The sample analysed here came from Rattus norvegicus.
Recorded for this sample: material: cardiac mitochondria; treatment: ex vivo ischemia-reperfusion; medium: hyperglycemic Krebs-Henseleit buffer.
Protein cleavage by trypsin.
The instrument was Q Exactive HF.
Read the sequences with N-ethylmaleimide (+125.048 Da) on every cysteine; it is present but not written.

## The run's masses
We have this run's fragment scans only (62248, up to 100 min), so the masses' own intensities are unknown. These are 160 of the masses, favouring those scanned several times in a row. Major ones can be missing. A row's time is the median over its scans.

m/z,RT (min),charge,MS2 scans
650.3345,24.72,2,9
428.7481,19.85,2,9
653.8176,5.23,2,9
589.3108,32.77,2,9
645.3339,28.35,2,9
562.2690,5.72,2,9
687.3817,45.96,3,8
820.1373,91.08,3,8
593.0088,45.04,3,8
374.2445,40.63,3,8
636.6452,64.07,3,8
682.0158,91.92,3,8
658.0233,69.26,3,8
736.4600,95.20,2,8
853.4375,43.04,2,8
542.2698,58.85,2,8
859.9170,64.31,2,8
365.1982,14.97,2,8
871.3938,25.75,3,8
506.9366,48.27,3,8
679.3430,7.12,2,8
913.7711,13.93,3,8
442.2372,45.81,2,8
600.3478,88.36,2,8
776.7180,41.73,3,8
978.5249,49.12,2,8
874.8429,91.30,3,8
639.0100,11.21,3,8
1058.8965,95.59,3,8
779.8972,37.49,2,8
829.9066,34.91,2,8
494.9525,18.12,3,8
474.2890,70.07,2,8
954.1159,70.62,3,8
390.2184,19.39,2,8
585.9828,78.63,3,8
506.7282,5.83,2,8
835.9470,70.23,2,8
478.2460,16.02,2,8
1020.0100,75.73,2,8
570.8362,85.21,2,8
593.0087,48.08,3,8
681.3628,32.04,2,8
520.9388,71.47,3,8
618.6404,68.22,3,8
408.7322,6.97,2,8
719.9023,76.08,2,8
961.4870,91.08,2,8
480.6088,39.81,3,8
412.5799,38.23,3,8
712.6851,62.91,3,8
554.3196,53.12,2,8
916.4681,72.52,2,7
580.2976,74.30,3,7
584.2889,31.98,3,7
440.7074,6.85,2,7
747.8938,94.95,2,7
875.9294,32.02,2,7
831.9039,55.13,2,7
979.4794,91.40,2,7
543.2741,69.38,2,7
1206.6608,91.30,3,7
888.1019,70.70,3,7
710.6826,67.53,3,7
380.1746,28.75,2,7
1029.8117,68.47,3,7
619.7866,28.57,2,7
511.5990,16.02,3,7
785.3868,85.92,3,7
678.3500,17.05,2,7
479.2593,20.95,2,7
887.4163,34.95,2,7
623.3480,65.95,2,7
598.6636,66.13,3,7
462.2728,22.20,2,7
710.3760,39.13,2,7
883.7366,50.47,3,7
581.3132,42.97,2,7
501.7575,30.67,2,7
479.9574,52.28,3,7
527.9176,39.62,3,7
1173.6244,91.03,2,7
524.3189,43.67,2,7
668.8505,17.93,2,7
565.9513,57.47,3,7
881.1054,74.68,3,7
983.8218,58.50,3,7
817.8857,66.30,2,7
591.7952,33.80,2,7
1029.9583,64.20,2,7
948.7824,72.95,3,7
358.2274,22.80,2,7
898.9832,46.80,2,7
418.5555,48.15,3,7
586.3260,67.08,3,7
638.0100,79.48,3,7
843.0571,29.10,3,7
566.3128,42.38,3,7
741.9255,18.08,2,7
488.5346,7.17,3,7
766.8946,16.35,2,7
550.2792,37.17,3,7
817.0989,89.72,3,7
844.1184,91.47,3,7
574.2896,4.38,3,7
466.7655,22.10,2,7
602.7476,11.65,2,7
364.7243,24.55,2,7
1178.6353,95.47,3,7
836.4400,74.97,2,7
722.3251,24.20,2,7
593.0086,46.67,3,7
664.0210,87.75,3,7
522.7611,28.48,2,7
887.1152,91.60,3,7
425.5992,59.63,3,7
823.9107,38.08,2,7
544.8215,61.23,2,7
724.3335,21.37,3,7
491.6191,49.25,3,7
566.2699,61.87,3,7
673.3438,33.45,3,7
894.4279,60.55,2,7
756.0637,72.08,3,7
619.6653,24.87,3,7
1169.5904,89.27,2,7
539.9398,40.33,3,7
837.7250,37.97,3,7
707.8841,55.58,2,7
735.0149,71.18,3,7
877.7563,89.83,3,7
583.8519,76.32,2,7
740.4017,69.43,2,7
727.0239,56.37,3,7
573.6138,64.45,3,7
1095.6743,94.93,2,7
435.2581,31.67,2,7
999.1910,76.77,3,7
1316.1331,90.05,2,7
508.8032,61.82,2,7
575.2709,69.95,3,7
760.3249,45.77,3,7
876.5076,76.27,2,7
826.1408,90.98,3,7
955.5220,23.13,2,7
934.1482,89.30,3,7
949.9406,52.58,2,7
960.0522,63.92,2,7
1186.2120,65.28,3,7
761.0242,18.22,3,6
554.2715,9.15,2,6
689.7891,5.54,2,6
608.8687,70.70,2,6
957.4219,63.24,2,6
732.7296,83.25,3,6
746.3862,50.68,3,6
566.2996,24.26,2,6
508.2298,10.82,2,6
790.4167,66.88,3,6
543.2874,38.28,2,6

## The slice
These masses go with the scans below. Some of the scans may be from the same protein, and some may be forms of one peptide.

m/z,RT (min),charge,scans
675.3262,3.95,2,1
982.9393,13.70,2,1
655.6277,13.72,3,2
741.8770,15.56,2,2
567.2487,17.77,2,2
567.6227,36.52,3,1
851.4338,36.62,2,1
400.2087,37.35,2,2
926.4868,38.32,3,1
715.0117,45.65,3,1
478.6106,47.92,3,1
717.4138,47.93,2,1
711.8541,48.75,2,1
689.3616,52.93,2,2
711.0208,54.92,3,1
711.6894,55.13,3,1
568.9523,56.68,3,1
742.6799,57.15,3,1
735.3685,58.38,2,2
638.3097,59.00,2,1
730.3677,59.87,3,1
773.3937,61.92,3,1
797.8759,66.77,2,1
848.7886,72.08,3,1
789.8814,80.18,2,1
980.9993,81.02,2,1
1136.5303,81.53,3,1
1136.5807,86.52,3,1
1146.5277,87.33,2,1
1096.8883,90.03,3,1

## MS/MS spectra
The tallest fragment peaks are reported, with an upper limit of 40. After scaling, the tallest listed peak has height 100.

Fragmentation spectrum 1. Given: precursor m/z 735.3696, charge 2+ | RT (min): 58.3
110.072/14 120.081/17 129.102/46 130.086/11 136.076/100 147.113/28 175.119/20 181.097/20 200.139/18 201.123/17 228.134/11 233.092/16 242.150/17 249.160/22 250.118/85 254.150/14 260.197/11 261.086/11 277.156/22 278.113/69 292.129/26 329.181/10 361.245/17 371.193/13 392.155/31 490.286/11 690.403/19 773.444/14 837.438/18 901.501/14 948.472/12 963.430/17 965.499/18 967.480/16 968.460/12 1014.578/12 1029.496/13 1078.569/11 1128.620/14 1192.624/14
What it could be: {"NYNLQM(+15.99)SLETLK": 0.99}
From: Ryanodine receptor 2 (Ryr2, B0LPN4)
Peak identities: 129.102 (y1-H2O); 130.086 (y1-NH3); 136.076 (imm. Y); 147.113 (y1); 200.139 (internal NL-CO); 201.123 (internal SL); 228.134 (internal NL); 242.150 (internal LQ); 250.118 (a2); 260.197 (y2); 261.086 (b2-NH3); 278.113 (b2); 361.245 (y3); 392.155 (b3); 490.286 (y4); 690.403 (y6); 773.444 (y7-CH4SO); 837.438 (y7); 901.501 (y8-CH4SO); 948.472 (y8-NH3); 963.430 (b8-NH3); 965.499 (y8); 1014.578 (y9-CH4SO); 1128.620 (y10-CH4SO); 1192.624 (y10)

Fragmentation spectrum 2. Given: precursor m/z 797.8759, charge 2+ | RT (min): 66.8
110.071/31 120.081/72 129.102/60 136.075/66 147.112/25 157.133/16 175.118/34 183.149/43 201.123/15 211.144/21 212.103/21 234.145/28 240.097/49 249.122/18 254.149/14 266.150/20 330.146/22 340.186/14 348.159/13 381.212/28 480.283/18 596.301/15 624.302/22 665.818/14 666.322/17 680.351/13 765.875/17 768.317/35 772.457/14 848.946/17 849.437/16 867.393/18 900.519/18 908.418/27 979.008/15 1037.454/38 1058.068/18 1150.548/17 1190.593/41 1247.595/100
What it could be: {"LSM(+15.99)PIECAEVFSK": 0.99}
From: Ryanodine receptor 2 (Ryr2, B0LPN4)
Peak identities: 120.081 (imm. F); 129.102 (y1-H2O); 147.112 (y1); 201.123 (b2); 234.145 (y2); 330.146 (b3-H2O); 340.186 (internal PIE); 348.159 (b3); 381.212 (y3); 480.283 (y4); 624.302 (y10++); 680.351 (y6); 765.875 (prec-CH4SO++); 768.317 (internal PIECAE); 908.418 (y7); 1037.454 (y8); 1150.548 (y9); 1247.595 (y10)

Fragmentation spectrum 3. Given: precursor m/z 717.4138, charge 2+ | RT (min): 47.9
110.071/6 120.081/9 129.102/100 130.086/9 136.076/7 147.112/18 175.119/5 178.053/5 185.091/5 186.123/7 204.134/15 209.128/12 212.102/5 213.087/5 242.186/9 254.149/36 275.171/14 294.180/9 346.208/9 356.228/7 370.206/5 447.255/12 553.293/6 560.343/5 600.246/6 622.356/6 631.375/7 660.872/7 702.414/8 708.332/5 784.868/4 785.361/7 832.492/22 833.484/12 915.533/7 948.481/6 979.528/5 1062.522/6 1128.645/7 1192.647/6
What it could be: {"IKNVM(+15.99)PLSAGLFK": 0.99}
From: Ryanodine receptor 2 (Ryr2, B0LPN4)
Peak identities: 120.081 (imm. F); 129.102 (y1-H2O); 130.086 (y1-NH3); 147.112 (y1); 242.186 (b2); 294.180 (y2); 356.228 (b3); 447.255 (y4-NH3); 622.356 (y6); 660.872 (y12++); 832.492 (y8); 915.533 (y9-CH4SO); 979.528 (y9); 1128.645 (y11-CH4SO); 1192.647 (y11)

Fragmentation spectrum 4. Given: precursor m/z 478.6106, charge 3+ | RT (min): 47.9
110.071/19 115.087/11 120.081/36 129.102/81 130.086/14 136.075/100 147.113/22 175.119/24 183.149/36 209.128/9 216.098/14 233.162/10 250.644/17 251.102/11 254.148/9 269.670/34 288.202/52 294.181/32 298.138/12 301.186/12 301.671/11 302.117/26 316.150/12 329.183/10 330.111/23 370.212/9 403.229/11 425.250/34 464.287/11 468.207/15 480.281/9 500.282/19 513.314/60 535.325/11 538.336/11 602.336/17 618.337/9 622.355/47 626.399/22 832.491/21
Same neutral mass as scan 3, at another charge and at about the same time. Shared peaks include that scan's y1, y2, y6 and y8.
What it could be: {"IKNVM(+15.99)PLSAGLFK": 0.99}
From: Ryanodine receptor 2 (Ryr2, B0LPN4)
Peak identities: 120.081 (imm. F); 129.102 (y1-H2O); 130.086 (y1-NH3); 147.113 (y1); 216.098 (internal SAG); 294.181 (y2); 301.671 (b5++); 329.183 (internal LSAG); 464.287 (y4); 535.325 (y5); 538.336 (b5-CH4SO); 602.336 (b5); 622.355 (y6); 832.491 (y8)

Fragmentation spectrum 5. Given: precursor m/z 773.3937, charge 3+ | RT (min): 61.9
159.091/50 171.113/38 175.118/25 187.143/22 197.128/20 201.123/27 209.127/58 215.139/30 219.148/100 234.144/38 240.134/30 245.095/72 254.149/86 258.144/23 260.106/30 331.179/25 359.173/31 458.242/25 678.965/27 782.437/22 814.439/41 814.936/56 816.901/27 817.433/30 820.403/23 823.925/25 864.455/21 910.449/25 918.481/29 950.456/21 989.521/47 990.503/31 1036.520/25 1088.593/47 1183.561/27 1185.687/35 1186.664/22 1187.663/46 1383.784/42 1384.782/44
What it could be: {"ALQEMLANTVEKSEGQVDVEK": 0.60, "other": 0.40}
From: a variant or close relative of Ryanodine receptor 2 (Ryr2, B0LPN4), if the peptide is right
Peak identities: 258.144 (y2-H2O); 816.901 (y15++); 864.455 (y16-H2O++); 1183.561 (b11-NH3)

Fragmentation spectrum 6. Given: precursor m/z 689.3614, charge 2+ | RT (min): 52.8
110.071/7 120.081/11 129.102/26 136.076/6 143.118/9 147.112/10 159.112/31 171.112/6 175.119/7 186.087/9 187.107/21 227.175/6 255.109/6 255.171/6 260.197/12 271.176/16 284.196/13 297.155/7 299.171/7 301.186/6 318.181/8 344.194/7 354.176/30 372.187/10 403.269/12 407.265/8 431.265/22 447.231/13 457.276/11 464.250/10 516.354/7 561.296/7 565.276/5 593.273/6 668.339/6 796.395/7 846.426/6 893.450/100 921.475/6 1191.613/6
What it could be: {"SVAGGIPGAGFYGPK": 0.99}
From: Ryanodine receptor 2 (Ryr2, B0LPN4)
Peak identities: 120.081 (imm. F); 129.102 (y1-H2O); 136.076 (imm. Y); 143.118 (internal VA-CO); 147.112 (y1); 159.112 (a2); 171.112 (internal VA); 186.087 (internal AGG); 187.107 (b2); 297.155 (b4-H2O); 299.171 (internal AGGI); 301.186 (y3); 344.194 (a5); 354.176 (b5-H2O); 372.187 (b5); 447.231 (y9++); 464.250 (y4); 593.273 (internal PGAGFY); 668.339 (y6); 796.395 (y8); 893.450 (y9); 1191.613 (y13)

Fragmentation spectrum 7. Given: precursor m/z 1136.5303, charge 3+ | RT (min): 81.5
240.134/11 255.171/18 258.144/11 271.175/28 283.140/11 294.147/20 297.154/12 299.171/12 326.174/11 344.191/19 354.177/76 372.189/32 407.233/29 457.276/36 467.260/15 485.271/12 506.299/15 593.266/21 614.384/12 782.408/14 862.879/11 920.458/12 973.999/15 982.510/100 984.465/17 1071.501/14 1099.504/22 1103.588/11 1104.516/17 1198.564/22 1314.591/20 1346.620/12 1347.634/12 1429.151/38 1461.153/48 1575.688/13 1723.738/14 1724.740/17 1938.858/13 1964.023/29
What it could be: {"SVAGGIPGAGFYGPKNDLEDFDVDSDFEVLM(+15.99)K isolated at M+2": 0.90}
From: Ryanodine receptor 2 (Ryr2, B0LPN4)
Peak identities: 240.134 (b3-H2O); 258.144 (b3); 283.140 (internal PGAG); 294.147 (y2); 297.154 (b4-H2O); 299.171 (internal AGGI); 344.191 (a5); 354.177 (b5-H2O); 372.189 (b5); 407.233 (y3); 457.276 (a6); 467.260 (b6-H2O); 485.271 (b6); 506.299 (y4); 593.266 (internal PGAGFY); 782.408 (y6); 984.465 (y8); 1099.504 (y9); 1104.516 (b22++); 1198.564 (y10); 1461.153 (y26++); 1575.688 (y13)

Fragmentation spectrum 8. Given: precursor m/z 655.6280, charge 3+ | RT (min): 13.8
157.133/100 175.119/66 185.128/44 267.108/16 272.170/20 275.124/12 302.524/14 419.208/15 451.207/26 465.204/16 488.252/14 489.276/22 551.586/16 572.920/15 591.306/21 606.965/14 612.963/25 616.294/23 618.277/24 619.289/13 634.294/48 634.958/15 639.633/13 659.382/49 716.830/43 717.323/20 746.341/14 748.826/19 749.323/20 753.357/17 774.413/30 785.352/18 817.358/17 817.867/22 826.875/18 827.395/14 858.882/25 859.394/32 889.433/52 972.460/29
What it could be: {"AIM(+15.99)HHEGHM(+15.99)DDGLNLSR": 0.99}
From: Ryanodine receptor 2 (Ryr2, B0LPN4)
Peak identities: 157.133 (a2); 175.119 (y1); 185.128 (b2); 267.108 (internal HE); 275.124 (internal HH); 451.207 (b4-H2O); 465.204 (b8++); 489.276 (y4); 634.294 (prec-CH4SO+++); 659.382 (y6); 716.830 (y13-CH4SO++); 748.826 (y13++); 749.323 (y13++ M+1); 774.413 (y7); 817.358 (y14++); 889.433 (y8)

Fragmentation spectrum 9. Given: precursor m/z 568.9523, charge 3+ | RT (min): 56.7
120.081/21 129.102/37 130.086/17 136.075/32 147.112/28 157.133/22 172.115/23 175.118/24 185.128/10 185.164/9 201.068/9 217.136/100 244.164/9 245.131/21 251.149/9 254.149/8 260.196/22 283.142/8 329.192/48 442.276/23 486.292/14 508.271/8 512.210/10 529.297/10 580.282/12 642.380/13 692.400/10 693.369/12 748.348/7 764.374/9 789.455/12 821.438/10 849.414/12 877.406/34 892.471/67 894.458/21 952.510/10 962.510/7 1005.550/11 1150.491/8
What it could be: {"SNQHLICDNLLPGR": 0.90}
From: Ryanodine receptor 2 (Ryr2, B0LPN4)
Peak identities: 175.118 (y1); 329.192 (y3); 442.276 (y4); 580.282 (b5); 693.369 (b6); 1150.491 (b9)

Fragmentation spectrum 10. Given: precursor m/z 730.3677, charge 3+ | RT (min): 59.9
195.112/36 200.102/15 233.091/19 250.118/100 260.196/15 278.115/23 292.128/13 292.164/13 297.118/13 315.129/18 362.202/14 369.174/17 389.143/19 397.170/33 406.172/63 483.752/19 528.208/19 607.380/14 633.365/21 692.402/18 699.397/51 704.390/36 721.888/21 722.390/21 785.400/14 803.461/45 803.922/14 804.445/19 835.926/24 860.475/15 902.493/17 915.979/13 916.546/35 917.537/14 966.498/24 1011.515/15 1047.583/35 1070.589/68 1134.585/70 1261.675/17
What it could be: {"NYQLTSGYKPAPM(+15.99)DLSFIK": 0.90}
From: Ryanodine receptor 2 (Ryr2, B0LPN4)
Peak identities: 250.118 (a2); 260.196 (y2); 278.115 (b2); 389.143 (b3-NH3); 406.172 (b3); 483.752 (y8++); 528.208 (internal PAPM(+15.99)D); 607.380 (y5); 704.390 (y6-H2O); 785.400 (y14++); 803.922 (y15-CH4SO++); 835.926 (y15++); 902.493 (y8-CH4SO); 966.498 (y8); 1070.589 (y10-CH4SO); 1134.585 (y10)
Probably co-isolated: QADVMIVAGTLTNK (2+), giving 200.102 (b2); 315.129 (b3); 362.202 (y3); 803.461 (y8); 916.546 (y9); 1047.583 (y10); 1261.675 (y12)

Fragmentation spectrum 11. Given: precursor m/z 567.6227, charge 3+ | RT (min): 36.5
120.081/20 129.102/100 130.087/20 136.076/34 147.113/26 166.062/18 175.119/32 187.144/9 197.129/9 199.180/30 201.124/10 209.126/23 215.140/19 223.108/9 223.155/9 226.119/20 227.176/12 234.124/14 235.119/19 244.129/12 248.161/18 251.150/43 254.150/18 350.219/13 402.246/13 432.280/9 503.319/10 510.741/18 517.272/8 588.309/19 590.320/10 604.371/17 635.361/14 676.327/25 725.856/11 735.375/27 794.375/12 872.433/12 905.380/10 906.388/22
What it could be: {"LHVYSSAAHFADVAGR": 0.99}
From: Ryanodine receptor 2 (Ryr2, B0LPN4)
Peak identities: 120.081 (imm. F); 136.076 (imm. Y); 175.119 (y1); 223.155 (a2); 251.150 (b2); 350.219 (b3); 402.246 (y4); 517.272 (y5); 588.309 (y6); 676.327 (y13++); 725.856 (y14++); 735.375 (y7); 794.375 (y15++); 872.433 (y8)

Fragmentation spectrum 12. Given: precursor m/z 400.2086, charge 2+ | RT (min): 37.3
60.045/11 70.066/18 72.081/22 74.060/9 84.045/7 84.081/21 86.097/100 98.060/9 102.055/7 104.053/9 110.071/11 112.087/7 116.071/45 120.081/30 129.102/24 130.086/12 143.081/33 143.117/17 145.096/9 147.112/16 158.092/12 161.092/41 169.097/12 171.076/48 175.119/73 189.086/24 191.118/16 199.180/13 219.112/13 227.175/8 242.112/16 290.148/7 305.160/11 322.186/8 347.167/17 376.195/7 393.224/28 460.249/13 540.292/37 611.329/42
What it could be: {"STAFAFR": 0.99}
From: Ryanodine receptor 2 (Ryr2, B0LPN4)
Peak identities: 60.045 (a1); 74.060 (imm. T); 112.087 (imm. R-NH3); 120.081 (imm. F); 158.092 (y1-NH3); 161.092 (a2); 171.076 (b2-H2O); 175.119 (y1); 189.086 (b2); 191.118 (internal AF-CO); 219.112 (internal AF); 242.112 (b3-H2O); 290.148 (internal AFA); 305.160 (y2-NH3); 322.186 (y2); 376.195 (y3-NH3); 393.224 (y3); 540.292 (y4); 611.329 (y5)

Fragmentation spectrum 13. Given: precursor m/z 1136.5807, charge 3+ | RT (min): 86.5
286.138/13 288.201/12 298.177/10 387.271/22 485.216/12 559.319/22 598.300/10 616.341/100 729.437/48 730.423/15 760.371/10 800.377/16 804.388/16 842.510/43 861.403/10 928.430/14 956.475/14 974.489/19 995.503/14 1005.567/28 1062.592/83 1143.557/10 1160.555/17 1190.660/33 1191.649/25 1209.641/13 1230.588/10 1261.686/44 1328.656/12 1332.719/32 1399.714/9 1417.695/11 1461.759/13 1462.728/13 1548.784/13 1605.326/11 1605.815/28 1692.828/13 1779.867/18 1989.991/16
What it could be: {"VDAAFQQTLWSVAPISSGSEAAQGYLIGGDVLR isolated at M+1": 0.99}
From: Ryanodine receptor 2 (Ryr2, B0LPN4)
Peak identities: 286.138 (b3); 288.201 (y2); 298.177 (internal PIS); 387.271 (y3); 559.319 (y5); 616.341 (y6); 729.437 (y7); 760.371 (b7); 842.510 (y8); 861.403 (b8); 956.475 (b9-H2O); 974.489 (b9); 995.503 (y20++); 1005.567 (y9); 1062.592 (y10); 1143.557 (b10-NH3); 1160.555 (b10); 1190.660 (y11); 1230.588 (b11-NH3); 1261.686 (y12); 1328.656 (b12-H2O); 1332.719 (y13); 1399.714 (b13-H2O); 1417.695 (b13); 1461.759 (y14); 1548.784 (y15); 1605.815 (y16); 1692.828 (y17); 1779.867 (y18); 1989.991 (y20)

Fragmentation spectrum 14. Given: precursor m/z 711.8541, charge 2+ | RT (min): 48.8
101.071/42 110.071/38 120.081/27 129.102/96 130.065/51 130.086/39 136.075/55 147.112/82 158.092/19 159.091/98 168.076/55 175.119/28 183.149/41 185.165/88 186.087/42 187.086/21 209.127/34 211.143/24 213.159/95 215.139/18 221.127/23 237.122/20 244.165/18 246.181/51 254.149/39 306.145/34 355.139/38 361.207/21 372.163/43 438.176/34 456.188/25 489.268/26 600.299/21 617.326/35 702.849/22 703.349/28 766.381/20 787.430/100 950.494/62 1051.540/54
What it could be: {"QGWTYGIQQDVK": 0.99}
From: Ryanodine receptor 2 (Ryr2, B0LPN4)
Peak identities: 101.071 (a1); 129.102 (y1-H2O); 130.086 (y1-NH3); 136.075 (imm. Y); 147.112 (y1); 158.092 (a2); 159.091 (imm. W); 168.076 (b2-H2O); 186.087 (b2); 246.181 (y2); 355.139 (b3-NH3); 361.207 (y3); 372.163 (b3); 456.188 (b4-NH3); 489.268 (y4); 600.299 (y5-NH3); 617.326 (y5); 702.849 (prec-H2O++); 703.349 (prec-H2O++ M+1); 787.430 (y7); 950.494 (y8); 1051.540 (y9)

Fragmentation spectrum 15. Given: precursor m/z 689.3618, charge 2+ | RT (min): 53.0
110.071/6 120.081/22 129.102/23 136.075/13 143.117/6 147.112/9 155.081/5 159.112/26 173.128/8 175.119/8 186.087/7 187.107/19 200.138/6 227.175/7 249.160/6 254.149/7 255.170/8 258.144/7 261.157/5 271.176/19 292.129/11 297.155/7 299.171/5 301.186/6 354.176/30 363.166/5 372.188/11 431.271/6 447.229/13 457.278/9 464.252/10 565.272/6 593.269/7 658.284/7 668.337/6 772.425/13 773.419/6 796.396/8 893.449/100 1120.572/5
Same precursor as scan 6 and at about the same time. Shared peaks include that scan's b5, y1, y3, y4, y6, y8, y9 and y9++.
What it could be: {"SVAGGIPGAGFYGPK": 0.99}
From: Ryanodine receptor 2 (Ryr2, B0LPN4)
Peak identities: 120.081 (imm. F); 129.102 (y1-H2O); 136.075 (imm. Y); 147.112 (y1); 155.081 (internal PG); 159.112 (a2); 186.087 (internal AGG); 187.107 (b2); 258.144 (b3); 297.155 (b4-H2O); 299.171 (internal AGGI); 301.186 (y3); 354.176 (b5-H2O); 372.188 (b5); 447.229 (y9++); 464.252 (y4); 593.269 (internal PGAGFY); 668.337 (y6); 796.396 (y8); 893.449 (y9); 1120.572 (y12)

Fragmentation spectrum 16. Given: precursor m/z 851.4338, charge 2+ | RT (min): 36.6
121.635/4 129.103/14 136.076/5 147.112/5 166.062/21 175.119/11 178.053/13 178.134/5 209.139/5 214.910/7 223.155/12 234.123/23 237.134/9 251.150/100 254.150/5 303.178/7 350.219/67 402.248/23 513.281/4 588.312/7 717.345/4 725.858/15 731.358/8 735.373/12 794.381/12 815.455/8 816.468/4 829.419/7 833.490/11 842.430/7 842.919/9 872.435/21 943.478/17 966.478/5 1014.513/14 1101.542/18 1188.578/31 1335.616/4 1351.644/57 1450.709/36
What it could be: {"LHVYSSAAHFADVAGR isolated at M+1": 0.99}
From: Ryanodine receptor 2 (Ryr2, B0LPN4)
Peak identities: 136.076 (imm. Y); 175.119 (y1); 209.139 (internal HV-CO); 223.155 (a2); 237.134 (internal HV); 251.150 (b2); 303.178 (y3); 350.219 (b3); 402.248 (y4); 513.281 (b4); 588.312 (y6); 717.345 (y14-NH3++); 725.858 (y14++); 735.373 (y7); 794.381 (y15++); 829.419 (b8); 872.435 (y8); 943.478 (y9); 966.478 (b9); 1014.513 (y10); 1101.542 (y11); 1188.578 (y12); 1351.644 (y13); 1450.709 (y14)

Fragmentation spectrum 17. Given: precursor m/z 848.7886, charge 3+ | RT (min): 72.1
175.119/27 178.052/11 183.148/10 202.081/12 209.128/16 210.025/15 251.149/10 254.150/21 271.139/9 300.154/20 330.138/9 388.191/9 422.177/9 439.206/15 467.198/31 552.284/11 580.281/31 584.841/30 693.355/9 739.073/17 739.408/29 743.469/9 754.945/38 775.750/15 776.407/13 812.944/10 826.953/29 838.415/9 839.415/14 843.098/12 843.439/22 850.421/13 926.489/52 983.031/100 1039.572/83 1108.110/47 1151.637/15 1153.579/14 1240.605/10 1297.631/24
What it could be: {"SNQHLICDNLLPGRDLLLQTR": 0.90}
From: Ryanodine receptor 2 (Ryr2, B0LPN4)
Peak identities: 175.119 (y1); 202.081 (b2); 251.149 (internal HL); 330.138 (b3); 439.206 (a4); 467.198 (b4); 552.284 (a5); 580.281 (b5); 584.841 (y10++); 739.073 (y18+++); 739.408 (y18+++ M+1); 743.469 (y6); 754.945 (y13++); 843.098 (prec-NH3+++); 843.439 (prec-NH3+++ M+1); 926.489 (y15++); 983.031 (y16++); 1039.572 (y17++); 1108.110 (y18++); 1151.637 (y10-NH3)

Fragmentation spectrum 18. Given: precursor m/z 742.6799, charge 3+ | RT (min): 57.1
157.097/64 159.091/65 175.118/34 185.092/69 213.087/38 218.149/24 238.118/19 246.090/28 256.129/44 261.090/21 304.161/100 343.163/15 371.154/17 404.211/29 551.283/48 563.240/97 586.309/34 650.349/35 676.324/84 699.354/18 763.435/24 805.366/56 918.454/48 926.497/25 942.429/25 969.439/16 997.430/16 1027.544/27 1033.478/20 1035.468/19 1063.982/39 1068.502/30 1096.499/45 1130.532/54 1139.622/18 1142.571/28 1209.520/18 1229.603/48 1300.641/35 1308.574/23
What it could be: {"VGWSRPGCQPDLELGSDER": 0.99}
From: Ryanodine receptor 2 (Ryr2, B0LPN4)
Peak identities: 157.097 (b2); 159.091 (imm. W); 175.118 (y1); 185.092 (internal PD-CO); 213.087 (internal PD); 304.161 (y2); 563.240 (y5); 586.309 (b5); 676.324 (y6); 805.366 (y7); 918.454 (y8); 942.429 (y16++); 1033.478 (y9); 1035.468 (y17++); 1063.982 (y18++); 1068.502 (a9); 1096.499 (b9); 1130.532 (y10); 1308.574 (b11)

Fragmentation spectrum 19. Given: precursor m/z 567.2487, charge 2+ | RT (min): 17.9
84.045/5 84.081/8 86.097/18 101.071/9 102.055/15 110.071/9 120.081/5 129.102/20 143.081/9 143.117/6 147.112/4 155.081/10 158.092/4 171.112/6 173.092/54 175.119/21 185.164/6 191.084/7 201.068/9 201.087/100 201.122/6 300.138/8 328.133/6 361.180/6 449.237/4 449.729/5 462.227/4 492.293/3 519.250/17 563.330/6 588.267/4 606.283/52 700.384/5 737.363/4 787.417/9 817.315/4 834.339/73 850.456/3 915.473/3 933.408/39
What it could be: {"AEVCSGTGER": 0.99}
From: Ryanodine receptor 2 (Ryr2, B0LPN4)
Peak identities: 84.045 (imm. E-H2O); 102.055 (imm. E); 158.092 (y1-NH3); 173.092 (a2); 175.119 (y1); 201.087 (b2); 300.138 (internal VC-CO); 328.133 (internal VC); 361.180 (y3); 462.227 (y4); 519.250 (y5); 588.267 (y6-H2O); 606.283 (y6); 817.315 (y7-NH3); 834.339 (y7); 933.408 (y8)
Probably co-isolated: SMQSHAAVFR (2+), giving 492.293 (y4); 563.330 (y5); 700.384 (y6); 787.417 (y7); 915.473 (y8)

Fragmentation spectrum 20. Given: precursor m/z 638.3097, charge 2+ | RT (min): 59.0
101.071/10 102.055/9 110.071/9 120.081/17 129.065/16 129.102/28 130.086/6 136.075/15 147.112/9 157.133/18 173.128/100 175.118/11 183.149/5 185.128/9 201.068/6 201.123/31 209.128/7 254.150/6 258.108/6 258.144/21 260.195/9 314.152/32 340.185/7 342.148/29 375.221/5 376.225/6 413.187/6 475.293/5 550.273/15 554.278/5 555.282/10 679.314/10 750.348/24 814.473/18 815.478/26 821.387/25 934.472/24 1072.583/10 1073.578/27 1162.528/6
What it could be: {"LCLAAEGFGNR": 0.99}
From: Ryanodine receptor 2 (Ryr2, B0LPN4) (or a close relative)
Peak identities: 102.055 (imm. E); 120.081 (imm. F); 175.118 (y1); 258.108 (internal AEG); 314.152 (a2); 342.148 (b2); 413.187 (internal CLA); 550.273 (y5); 679.314 (y6); 750.348 (y7); 821.387 (y8); 934.472 (y9); 1162.528 (y10)

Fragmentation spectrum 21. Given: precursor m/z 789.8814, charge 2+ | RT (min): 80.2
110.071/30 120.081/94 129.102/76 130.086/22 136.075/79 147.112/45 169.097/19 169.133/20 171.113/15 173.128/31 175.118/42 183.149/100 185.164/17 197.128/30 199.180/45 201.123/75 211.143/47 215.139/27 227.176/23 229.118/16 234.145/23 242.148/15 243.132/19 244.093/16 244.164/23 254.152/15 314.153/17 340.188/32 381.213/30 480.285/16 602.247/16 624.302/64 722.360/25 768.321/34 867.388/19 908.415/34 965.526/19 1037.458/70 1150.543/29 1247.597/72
Relative to scan 2, this peptide measures about 15.99 Da lighter. The peaks in common include that scan's y2, y3, y4, y7, y8, y9, y10 and y10++.
What it could be: {"LSMPIECAEVFSK": 0.99}
From: Ryanodine receptor 2 (Ryr2, B0LPN4)
Peak identities: 120.081 (imm. F); 129.102 (y1-H2O); 130.086 (y1-NH3); 147.112 (y1); 173.128 (a2); 183.149 (internal PI-CO); 201.123 (b2); 211.143 (internal PI); 215.139 (internal IE-CO); 229.118 (internal EV); 234.145 (y2); 243.132 (internal IE); 314.153 (b3-H2O); 340.188 (internal PIE); 381.213 (y3); 480.285 (y4); 624.302 (y10++); 768.321 (internal PIECAE); 908.415 (y7); 1037.458 (y8); 1150.543 (y9); 1247.597 (y10)

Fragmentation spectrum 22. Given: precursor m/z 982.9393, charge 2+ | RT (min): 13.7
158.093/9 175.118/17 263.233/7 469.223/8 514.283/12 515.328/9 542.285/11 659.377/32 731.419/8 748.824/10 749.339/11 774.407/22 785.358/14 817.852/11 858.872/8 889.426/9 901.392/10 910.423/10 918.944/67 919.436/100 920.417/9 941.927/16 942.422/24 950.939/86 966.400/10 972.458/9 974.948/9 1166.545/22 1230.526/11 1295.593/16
The same neutral mass as scan 8, in a different charge state and at about the same time. The peaks in common include that scan's y1, y6, y7, y8 and y13++.
What it could be: {"AIM(+15.99)HHEGHM(+15.99)DDGLNLSR": 0.90}
From: Ryanodine receptor 2 (Ryr2, B0LPN4)
Peak identities: 158.093 (y1-NH3); 175.118 (y1); 469.223 (b4); 659.377 (y6); 748.824 (y13++); 774.407 (y7); 889.426 (y8); 950.939 (prec-CH4SO++); 1166.545 (y11-CH4SO); 1230.526 (y11); 1295.593 (y12-CH4SO)

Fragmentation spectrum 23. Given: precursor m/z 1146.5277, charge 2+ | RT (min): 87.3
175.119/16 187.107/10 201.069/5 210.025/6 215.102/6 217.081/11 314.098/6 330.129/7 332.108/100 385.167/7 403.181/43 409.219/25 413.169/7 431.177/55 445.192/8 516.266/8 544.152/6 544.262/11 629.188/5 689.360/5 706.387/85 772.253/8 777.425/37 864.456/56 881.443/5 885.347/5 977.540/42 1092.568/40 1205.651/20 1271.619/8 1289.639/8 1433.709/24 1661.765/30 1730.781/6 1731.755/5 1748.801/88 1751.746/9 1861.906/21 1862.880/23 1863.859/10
What it could be: {"TDDVISCCLDLSAPSISFR": 0.99}
From: Ryanodine receptor 2 (Ryr2, B0LPN4)
Peak identities: 175.119 (y1); 187.107 (internal DV-CO); 215.102 (internal DV); 217.081 (b2); 314.098 (b3-H2O); 330.129 (internal DDV); 332.108 (b3); 403.181 (a4); 409.219 (y3); 413.169 (b4-H2O); 431.177 (b4); 516.266 (a5); 544.152 (internal SCC); 544.262 (b5); 689.360 (y6-NH3); 706.387 (y6); 777.425 (y7); 864.456 (y8); 977.540 (y9); 1092.568 (y10); 1205.651 (y11); 1433.709 (y12); 1661.765 (y13); 1730.781 (y14-H2O); 1748.801 (y14)

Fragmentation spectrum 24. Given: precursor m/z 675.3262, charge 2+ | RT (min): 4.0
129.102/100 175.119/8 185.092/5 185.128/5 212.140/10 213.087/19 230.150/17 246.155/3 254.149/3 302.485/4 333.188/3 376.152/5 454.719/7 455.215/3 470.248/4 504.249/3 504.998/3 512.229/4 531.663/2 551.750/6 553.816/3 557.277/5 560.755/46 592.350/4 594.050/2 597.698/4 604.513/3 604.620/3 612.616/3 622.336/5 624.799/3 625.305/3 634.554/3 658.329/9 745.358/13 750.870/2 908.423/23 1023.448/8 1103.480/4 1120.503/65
What it could be: {"TKPDYSTSHSAR": 0.99}
From: Ryanodine receptor 2 (Ryr2, B0LPN4)
Peak identities: 175.119 (y1); 185.092 (internal PD-CO); 212.140 (b2-H2O); 213.087 (internal PD); 230.150 (b2); 246.155 (y2); 333.188 (y3); 376.152 (internal PDY); 454.719 (y8++); 470.248 (y4); 504.249 (internal KPDY); 512.229 (y9++); 551.750 (y10-H2O++); 557.277 (y5); 560.755 (y10++); 624.799 (y11++); 625.305 (y11++ M+1); 658.329 (y6); 745.358 (y7); 908.423 (y8); 1023.448 (y9); 1103.480 (y10-NH3); 1120.503 (y10)

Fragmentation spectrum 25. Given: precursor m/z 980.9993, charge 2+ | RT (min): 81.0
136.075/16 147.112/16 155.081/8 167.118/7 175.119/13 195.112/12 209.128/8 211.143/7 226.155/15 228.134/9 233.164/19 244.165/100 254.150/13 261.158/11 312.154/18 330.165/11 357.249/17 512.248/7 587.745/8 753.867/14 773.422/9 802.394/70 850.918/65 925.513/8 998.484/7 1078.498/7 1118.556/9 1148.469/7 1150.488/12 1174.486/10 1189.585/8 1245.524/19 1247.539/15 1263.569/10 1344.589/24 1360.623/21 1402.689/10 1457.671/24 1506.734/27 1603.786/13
What it could be: {"FLPPPGYAACYEAVLPK": 0.99}
From: Ryanodine receptor 2 (Ryr2, B0LPN4)
Peak identities: 136.075 (imm. Y); 147.112 (y1); 155.081 (internal PG); 167.118 (internal PP-CO); 195.112 (internal PP); 211.143 (internal LP); 226.155 (y2-H2O); 233.164 (a2); 244.165 (y2); 261.158 (b2); 357.249 (y3); 512.248 (internal PPPGY); 753.867 (y13++); 802.394 (y14++); 850.918 (y15++); 1118.556 (y9); 1189.585 (y10); 1506.734 (y13); 1603.786 (y14)

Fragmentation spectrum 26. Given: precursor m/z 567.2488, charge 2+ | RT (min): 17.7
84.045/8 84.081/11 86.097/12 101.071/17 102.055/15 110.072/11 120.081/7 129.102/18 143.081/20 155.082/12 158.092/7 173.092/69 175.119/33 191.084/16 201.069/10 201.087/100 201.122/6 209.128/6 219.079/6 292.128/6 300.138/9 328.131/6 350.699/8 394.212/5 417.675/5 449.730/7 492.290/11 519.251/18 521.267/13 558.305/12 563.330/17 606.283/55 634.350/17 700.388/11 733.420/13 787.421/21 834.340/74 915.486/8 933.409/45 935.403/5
The same precursor as scan 19 and at about the same time. Recurring here: scan 19's b2, y1, y5, y6, y7 and y8.
What it could be: {"AEVCSGTGER": 0.99}
From: Ryanodine receptor 2 (Ryr2, B0LPN4)
Peak identities: 84.045 (imm. E-H2O); 102.055 (imm. E); 158.092 (y1-NH3); 173.092 (a2); 175.119 (y1); 201.087 (b2); 300.138 (internal VC-CO); 328.131 (internal VC); 417.675 (y7++); 519.251 (y5); 606.283 (y6); 834.340 (y7); 933.409 (y8)
Probably co-isolated: SMQSHAAVFR (2+), giving 219.079 (b2); 492.290 (y4); 563.330 (y5); 700.388 (y6); 787.421 (y7)

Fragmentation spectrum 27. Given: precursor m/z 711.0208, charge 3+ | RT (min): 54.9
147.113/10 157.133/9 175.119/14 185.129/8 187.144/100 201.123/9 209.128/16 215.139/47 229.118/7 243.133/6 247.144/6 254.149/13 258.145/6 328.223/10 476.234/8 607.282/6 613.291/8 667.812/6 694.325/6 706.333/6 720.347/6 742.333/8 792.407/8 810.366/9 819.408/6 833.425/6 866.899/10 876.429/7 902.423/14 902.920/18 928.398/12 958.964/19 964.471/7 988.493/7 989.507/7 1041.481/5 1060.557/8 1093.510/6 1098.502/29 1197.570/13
What it could be: {"TLLALGCHVGIADEHAEEK": 0.99}
From: Ryanodine receptor 2 (Ryr2, B0LPN4)
Peak identities: 147.113 (y1); 157.133 (internal LA-CO); 185.129 (internal LA); 187.144 (a2); 215.139 (b2); 258.145 (y2-H2O); 328.223 (b3); 476.234 (y4); 613.291 (y5); 667.812 (y12++); 742.333 (y6); 810.366 (y14++); 819.408 (b15-H2O++); 866.899 (y15++); 902.423 (y16++); 902.920 (y16++ M+1); 928.398 (y8); 958.964 (y17++); 1041.481 (y9); 1098.502 (y10); 1197.570 (y11)

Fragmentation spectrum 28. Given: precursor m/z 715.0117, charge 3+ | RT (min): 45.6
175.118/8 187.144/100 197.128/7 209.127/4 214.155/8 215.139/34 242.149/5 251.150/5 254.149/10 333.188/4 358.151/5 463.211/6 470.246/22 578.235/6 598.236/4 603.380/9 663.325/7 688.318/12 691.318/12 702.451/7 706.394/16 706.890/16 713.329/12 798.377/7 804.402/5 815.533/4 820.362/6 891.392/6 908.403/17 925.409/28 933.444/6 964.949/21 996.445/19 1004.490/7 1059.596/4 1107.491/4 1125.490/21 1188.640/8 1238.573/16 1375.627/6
What it could be: {"TLLGYGYHLEAPDQDHASR": 0.99}
From: Ryanodine receptor 2 (Ryr2, B0LPN4)
Peak identities: 175.118 (y1); 187.144 (a2); 197.128 (b2-H2O); 215.139 (b2); 251.150 (internal HL); 333.188 (y3); 358.151 (internal GYH); 463.211 (y8++); 470.246 (y4); 688.318 (y12++); 713.329 (y6); 908.403 (y16++); 925.409 (y8); 964.949 (y17++); 996.445 (y9); 1125.490 (y10); 1238.573 (y11); 1375.627 (y12)
Probably co-isolated: QLEDELVSLQKK (2+), giving 242.149 (b2); 603.380 (y5); 702.451 (y6); 815.533 (y7); 1059.596 (y9); 1188.640 (y10)

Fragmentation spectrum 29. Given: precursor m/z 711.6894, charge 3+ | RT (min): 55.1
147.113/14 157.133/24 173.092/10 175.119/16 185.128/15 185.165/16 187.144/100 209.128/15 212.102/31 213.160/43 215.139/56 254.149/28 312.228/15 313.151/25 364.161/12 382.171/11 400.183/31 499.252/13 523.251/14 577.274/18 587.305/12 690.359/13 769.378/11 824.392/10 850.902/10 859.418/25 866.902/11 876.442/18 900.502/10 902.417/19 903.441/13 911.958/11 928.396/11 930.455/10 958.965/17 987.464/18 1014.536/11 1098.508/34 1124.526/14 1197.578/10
What it could be: {"TLLALGCHVGIADEHAEEK isolated at M+2": 0.90}
From: Ryanodine receptor 2 (Ryr2, B0LPN4)
Peak identities: 147.113 (y1); 187.144 (a2); 215.139 (b2); 866.902 (y15++); 902.417 (y16++); 928.396 (y8); 958.965 (y17++); 1098.508 (y10); 1197.578 (y11)

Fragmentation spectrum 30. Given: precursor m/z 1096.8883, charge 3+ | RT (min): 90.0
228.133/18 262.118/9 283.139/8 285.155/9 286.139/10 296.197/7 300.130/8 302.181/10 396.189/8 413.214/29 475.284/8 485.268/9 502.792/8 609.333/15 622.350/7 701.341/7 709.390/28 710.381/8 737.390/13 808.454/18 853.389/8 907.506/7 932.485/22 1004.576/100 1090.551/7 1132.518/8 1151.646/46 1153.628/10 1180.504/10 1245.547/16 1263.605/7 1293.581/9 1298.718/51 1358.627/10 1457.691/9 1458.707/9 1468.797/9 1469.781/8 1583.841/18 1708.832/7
What it could be: {"INGQPVQGM(+15.99)FENFNIDGLFFPVVSFSAGIK": 0.90}
From: Ryanodine receptor 2 (Ryr2, B0LPN4)
Peak identities: 228.133 (b2); 262.118 (internal NF); 283.139 (internal GQP); 285.155 (b3); 286.139 (internal IDG); 296.197 (internal PVV); 300.130 (internal NGQ); 396.189 (b4-NH3); 413.214 (b4); 475.284 (y5); 502.792 (y10++); 609.333 (b6); 622.350 (y6); 709.390 (y7); 737.390 (b7); 808.454 (y8); 1004.576 (y10); 1151.646 (y11); 1298.718 (y12); 1468.797 (y14); 1583.841 (y15)

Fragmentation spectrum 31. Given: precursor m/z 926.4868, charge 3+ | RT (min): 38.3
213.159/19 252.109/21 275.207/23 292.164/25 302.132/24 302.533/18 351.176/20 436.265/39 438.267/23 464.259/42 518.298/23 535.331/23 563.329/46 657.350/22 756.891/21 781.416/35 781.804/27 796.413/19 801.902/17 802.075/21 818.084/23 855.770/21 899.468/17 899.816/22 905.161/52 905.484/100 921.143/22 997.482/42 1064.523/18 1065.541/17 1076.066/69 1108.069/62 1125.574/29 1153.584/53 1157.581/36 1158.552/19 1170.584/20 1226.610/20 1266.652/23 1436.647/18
What it could be: {"LVNHVSSM(+15.99)RPNIFLGVSEGSAQYKK": 0.90}
From: Ryanodine receptor 2 (Ryr2, B0LPN4)
Peak identities: 213.159 (b2); 275.207 (y2); 351.176 (internal VNH); 436.265 (a4); 438.267 (y3); 464.259 (b4); 535.331 (a5); 563.329 (b5); 781.416 (y7); 997.482 (y9); 1064.523 (y19++); 1108.069 (y20++); 1153.584 (y11); 1157.581 (y21++); 1170.584 (b22++); 1266.652 (y12)

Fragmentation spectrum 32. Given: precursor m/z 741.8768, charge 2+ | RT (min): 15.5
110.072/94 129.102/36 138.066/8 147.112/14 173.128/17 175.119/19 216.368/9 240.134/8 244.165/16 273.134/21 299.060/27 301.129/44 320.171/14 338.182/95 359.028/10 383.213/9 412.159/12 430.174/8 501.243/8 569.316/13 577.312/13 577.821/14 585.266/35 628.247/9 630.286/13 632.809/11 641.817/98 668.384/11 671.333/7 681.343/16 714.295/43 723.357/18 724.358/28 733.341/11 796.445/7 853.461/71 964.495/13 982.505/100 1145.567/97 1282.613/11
What it could be: {"TVHYEGGAVSVHAR": 0.99}
From: Ryanodine receptor 2 (Ryr2, B0LPN4)
Peak identities: 110.072 (imm. H); 173.128 (a2); 175.119 (y1); 273.134 (internal HY-CO); 301.129 (internal HY); 320.171 (b3-H2O); 338.182 (b3); 383.213 (y3); 412.159 (internal HYE-H2O); 430.174 (internal HYE); 501.243 (b4); 569.316 (y5); 630.286 (b5); 632.809 (y12-H2O++); 641.817 (y12++); 668.384 (y6); 796.445 (y8); 853.461 (y9); 964.495 (y10-H2O); 982.505 (y10); 1145.567 (y11); 1282.613 (y12)

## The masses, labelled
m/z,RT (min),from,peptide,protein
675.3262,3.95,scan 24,TKPDYSTSHSAR,Ryr2
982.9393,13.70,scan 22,AIM(+15.99)HHEGHM(+15.99)DDGLNLSR,Ryr2
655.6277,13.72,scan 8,AIM(+15.99)HHEGHM(+15.99)DDGLNLSR,Ryr2
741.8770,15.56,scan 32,TVHYEGGAVSVHAR,Ryr2
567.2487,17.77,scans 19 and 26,AEVCSGTGER,Ryr2
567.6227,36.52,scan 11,LHVYSSAAHFADVAGR,Ryr2
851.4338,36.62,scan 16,LHVYSSAAHFADVAGR isolated at M+1,Ryr2
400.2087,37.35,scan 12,STAFAFR,Ryr2
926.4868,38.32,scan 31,LVNHVSSM(+15.99)RPNIFLGVSEGSAQYKK,Ryr2
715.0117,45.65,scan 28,TLLGYGYHLEAPDQDHASR,Ryr2
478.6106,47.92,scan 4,IKNVM(+15.99)PLSAGLFK,Ryr2
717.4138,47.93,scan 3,IKNVM(+15.99)PLSAGLFK,Ryr2
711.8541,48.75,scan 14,QGWTYGIQQDVK,Ryr2
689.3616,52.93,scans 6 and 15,SVAGGIPGAGFYGPK,Ryr2
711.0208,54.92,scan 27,TLLALGCHVGIADEHAEEK,Ryr2
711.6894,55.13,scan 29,TLLALGCHVGIADEHAEEK isolated at M+2,Ryr2
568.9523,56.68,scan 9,SNQHLICDNLLPGR,Ryr2
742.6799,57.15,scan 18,VGWSRPGCQPDLELGSDER,Ryr2
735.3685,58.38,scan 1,NYNLQM(+15.99)SLETLK,Ryr2
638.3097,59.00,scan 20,LCLAAEGFGNR,Ryr2 (or a close relative)
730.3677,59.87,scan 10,NYQLTSGYKPAPM(+15.99)DLSFIK,Ryr2
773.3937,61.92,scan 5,ALQEMLANTVEKSEGQVDVEK (uncertain),"a variant or close relative of Ryr2, if the peptide is right"
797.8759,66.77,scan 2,LSM(+15.99)PIECAEVFSK,Ryr2
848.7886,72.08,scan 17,SNQHLICDNLLPGRDLLLQTR,Ryr2
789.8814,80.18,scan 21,LSMPIECAEVFSK,Ryr2
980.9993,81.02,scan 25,FLPPPGYAACYEAVLPK,Ryr2
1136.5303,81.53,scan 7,SVAGGIPGAGFYGPKNDLEDFDVDSDFEVLM(+15.99)K isolated at M+2,Ryr2
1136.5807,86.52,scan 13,VDAAFQQTLWSVAPISSGSEAAQGYLIGGDVLR isolated at M+1,Ryr2
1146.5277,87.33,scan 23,TDDVISCCLDLSAPSISFR,Ryr2
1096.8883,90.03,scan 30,INGQPVQGM(+15.99)FENFNIDGLFFPVVSFSAGIK,Ryr2

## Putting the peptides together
- Scans 1, 2, 3, 4, 6, 7, 8, 9, 10, 11, 12, 13, 14, 15, 16, 17, 18, 19, 20, 21, 22, 23, 24, 25, 26, 27, 28, 29, 30, 31 and 32: 24 peptides of Ryanodine receptor 2 (Ryr2, B0LPN4). These scans cover residues 35-45, 196-228, 252-265, 319-325, 384-400, 498-513, 620-665, 744-792, 806-822, 923-953, 962-980, 1007-1018, 1049-1077, 1108-1126, 1297-1341, 1386-1397 and 1554-1566 of its 4955 residues. 1 of the peptides could also come from a close relative. Scan 5 may belong here too.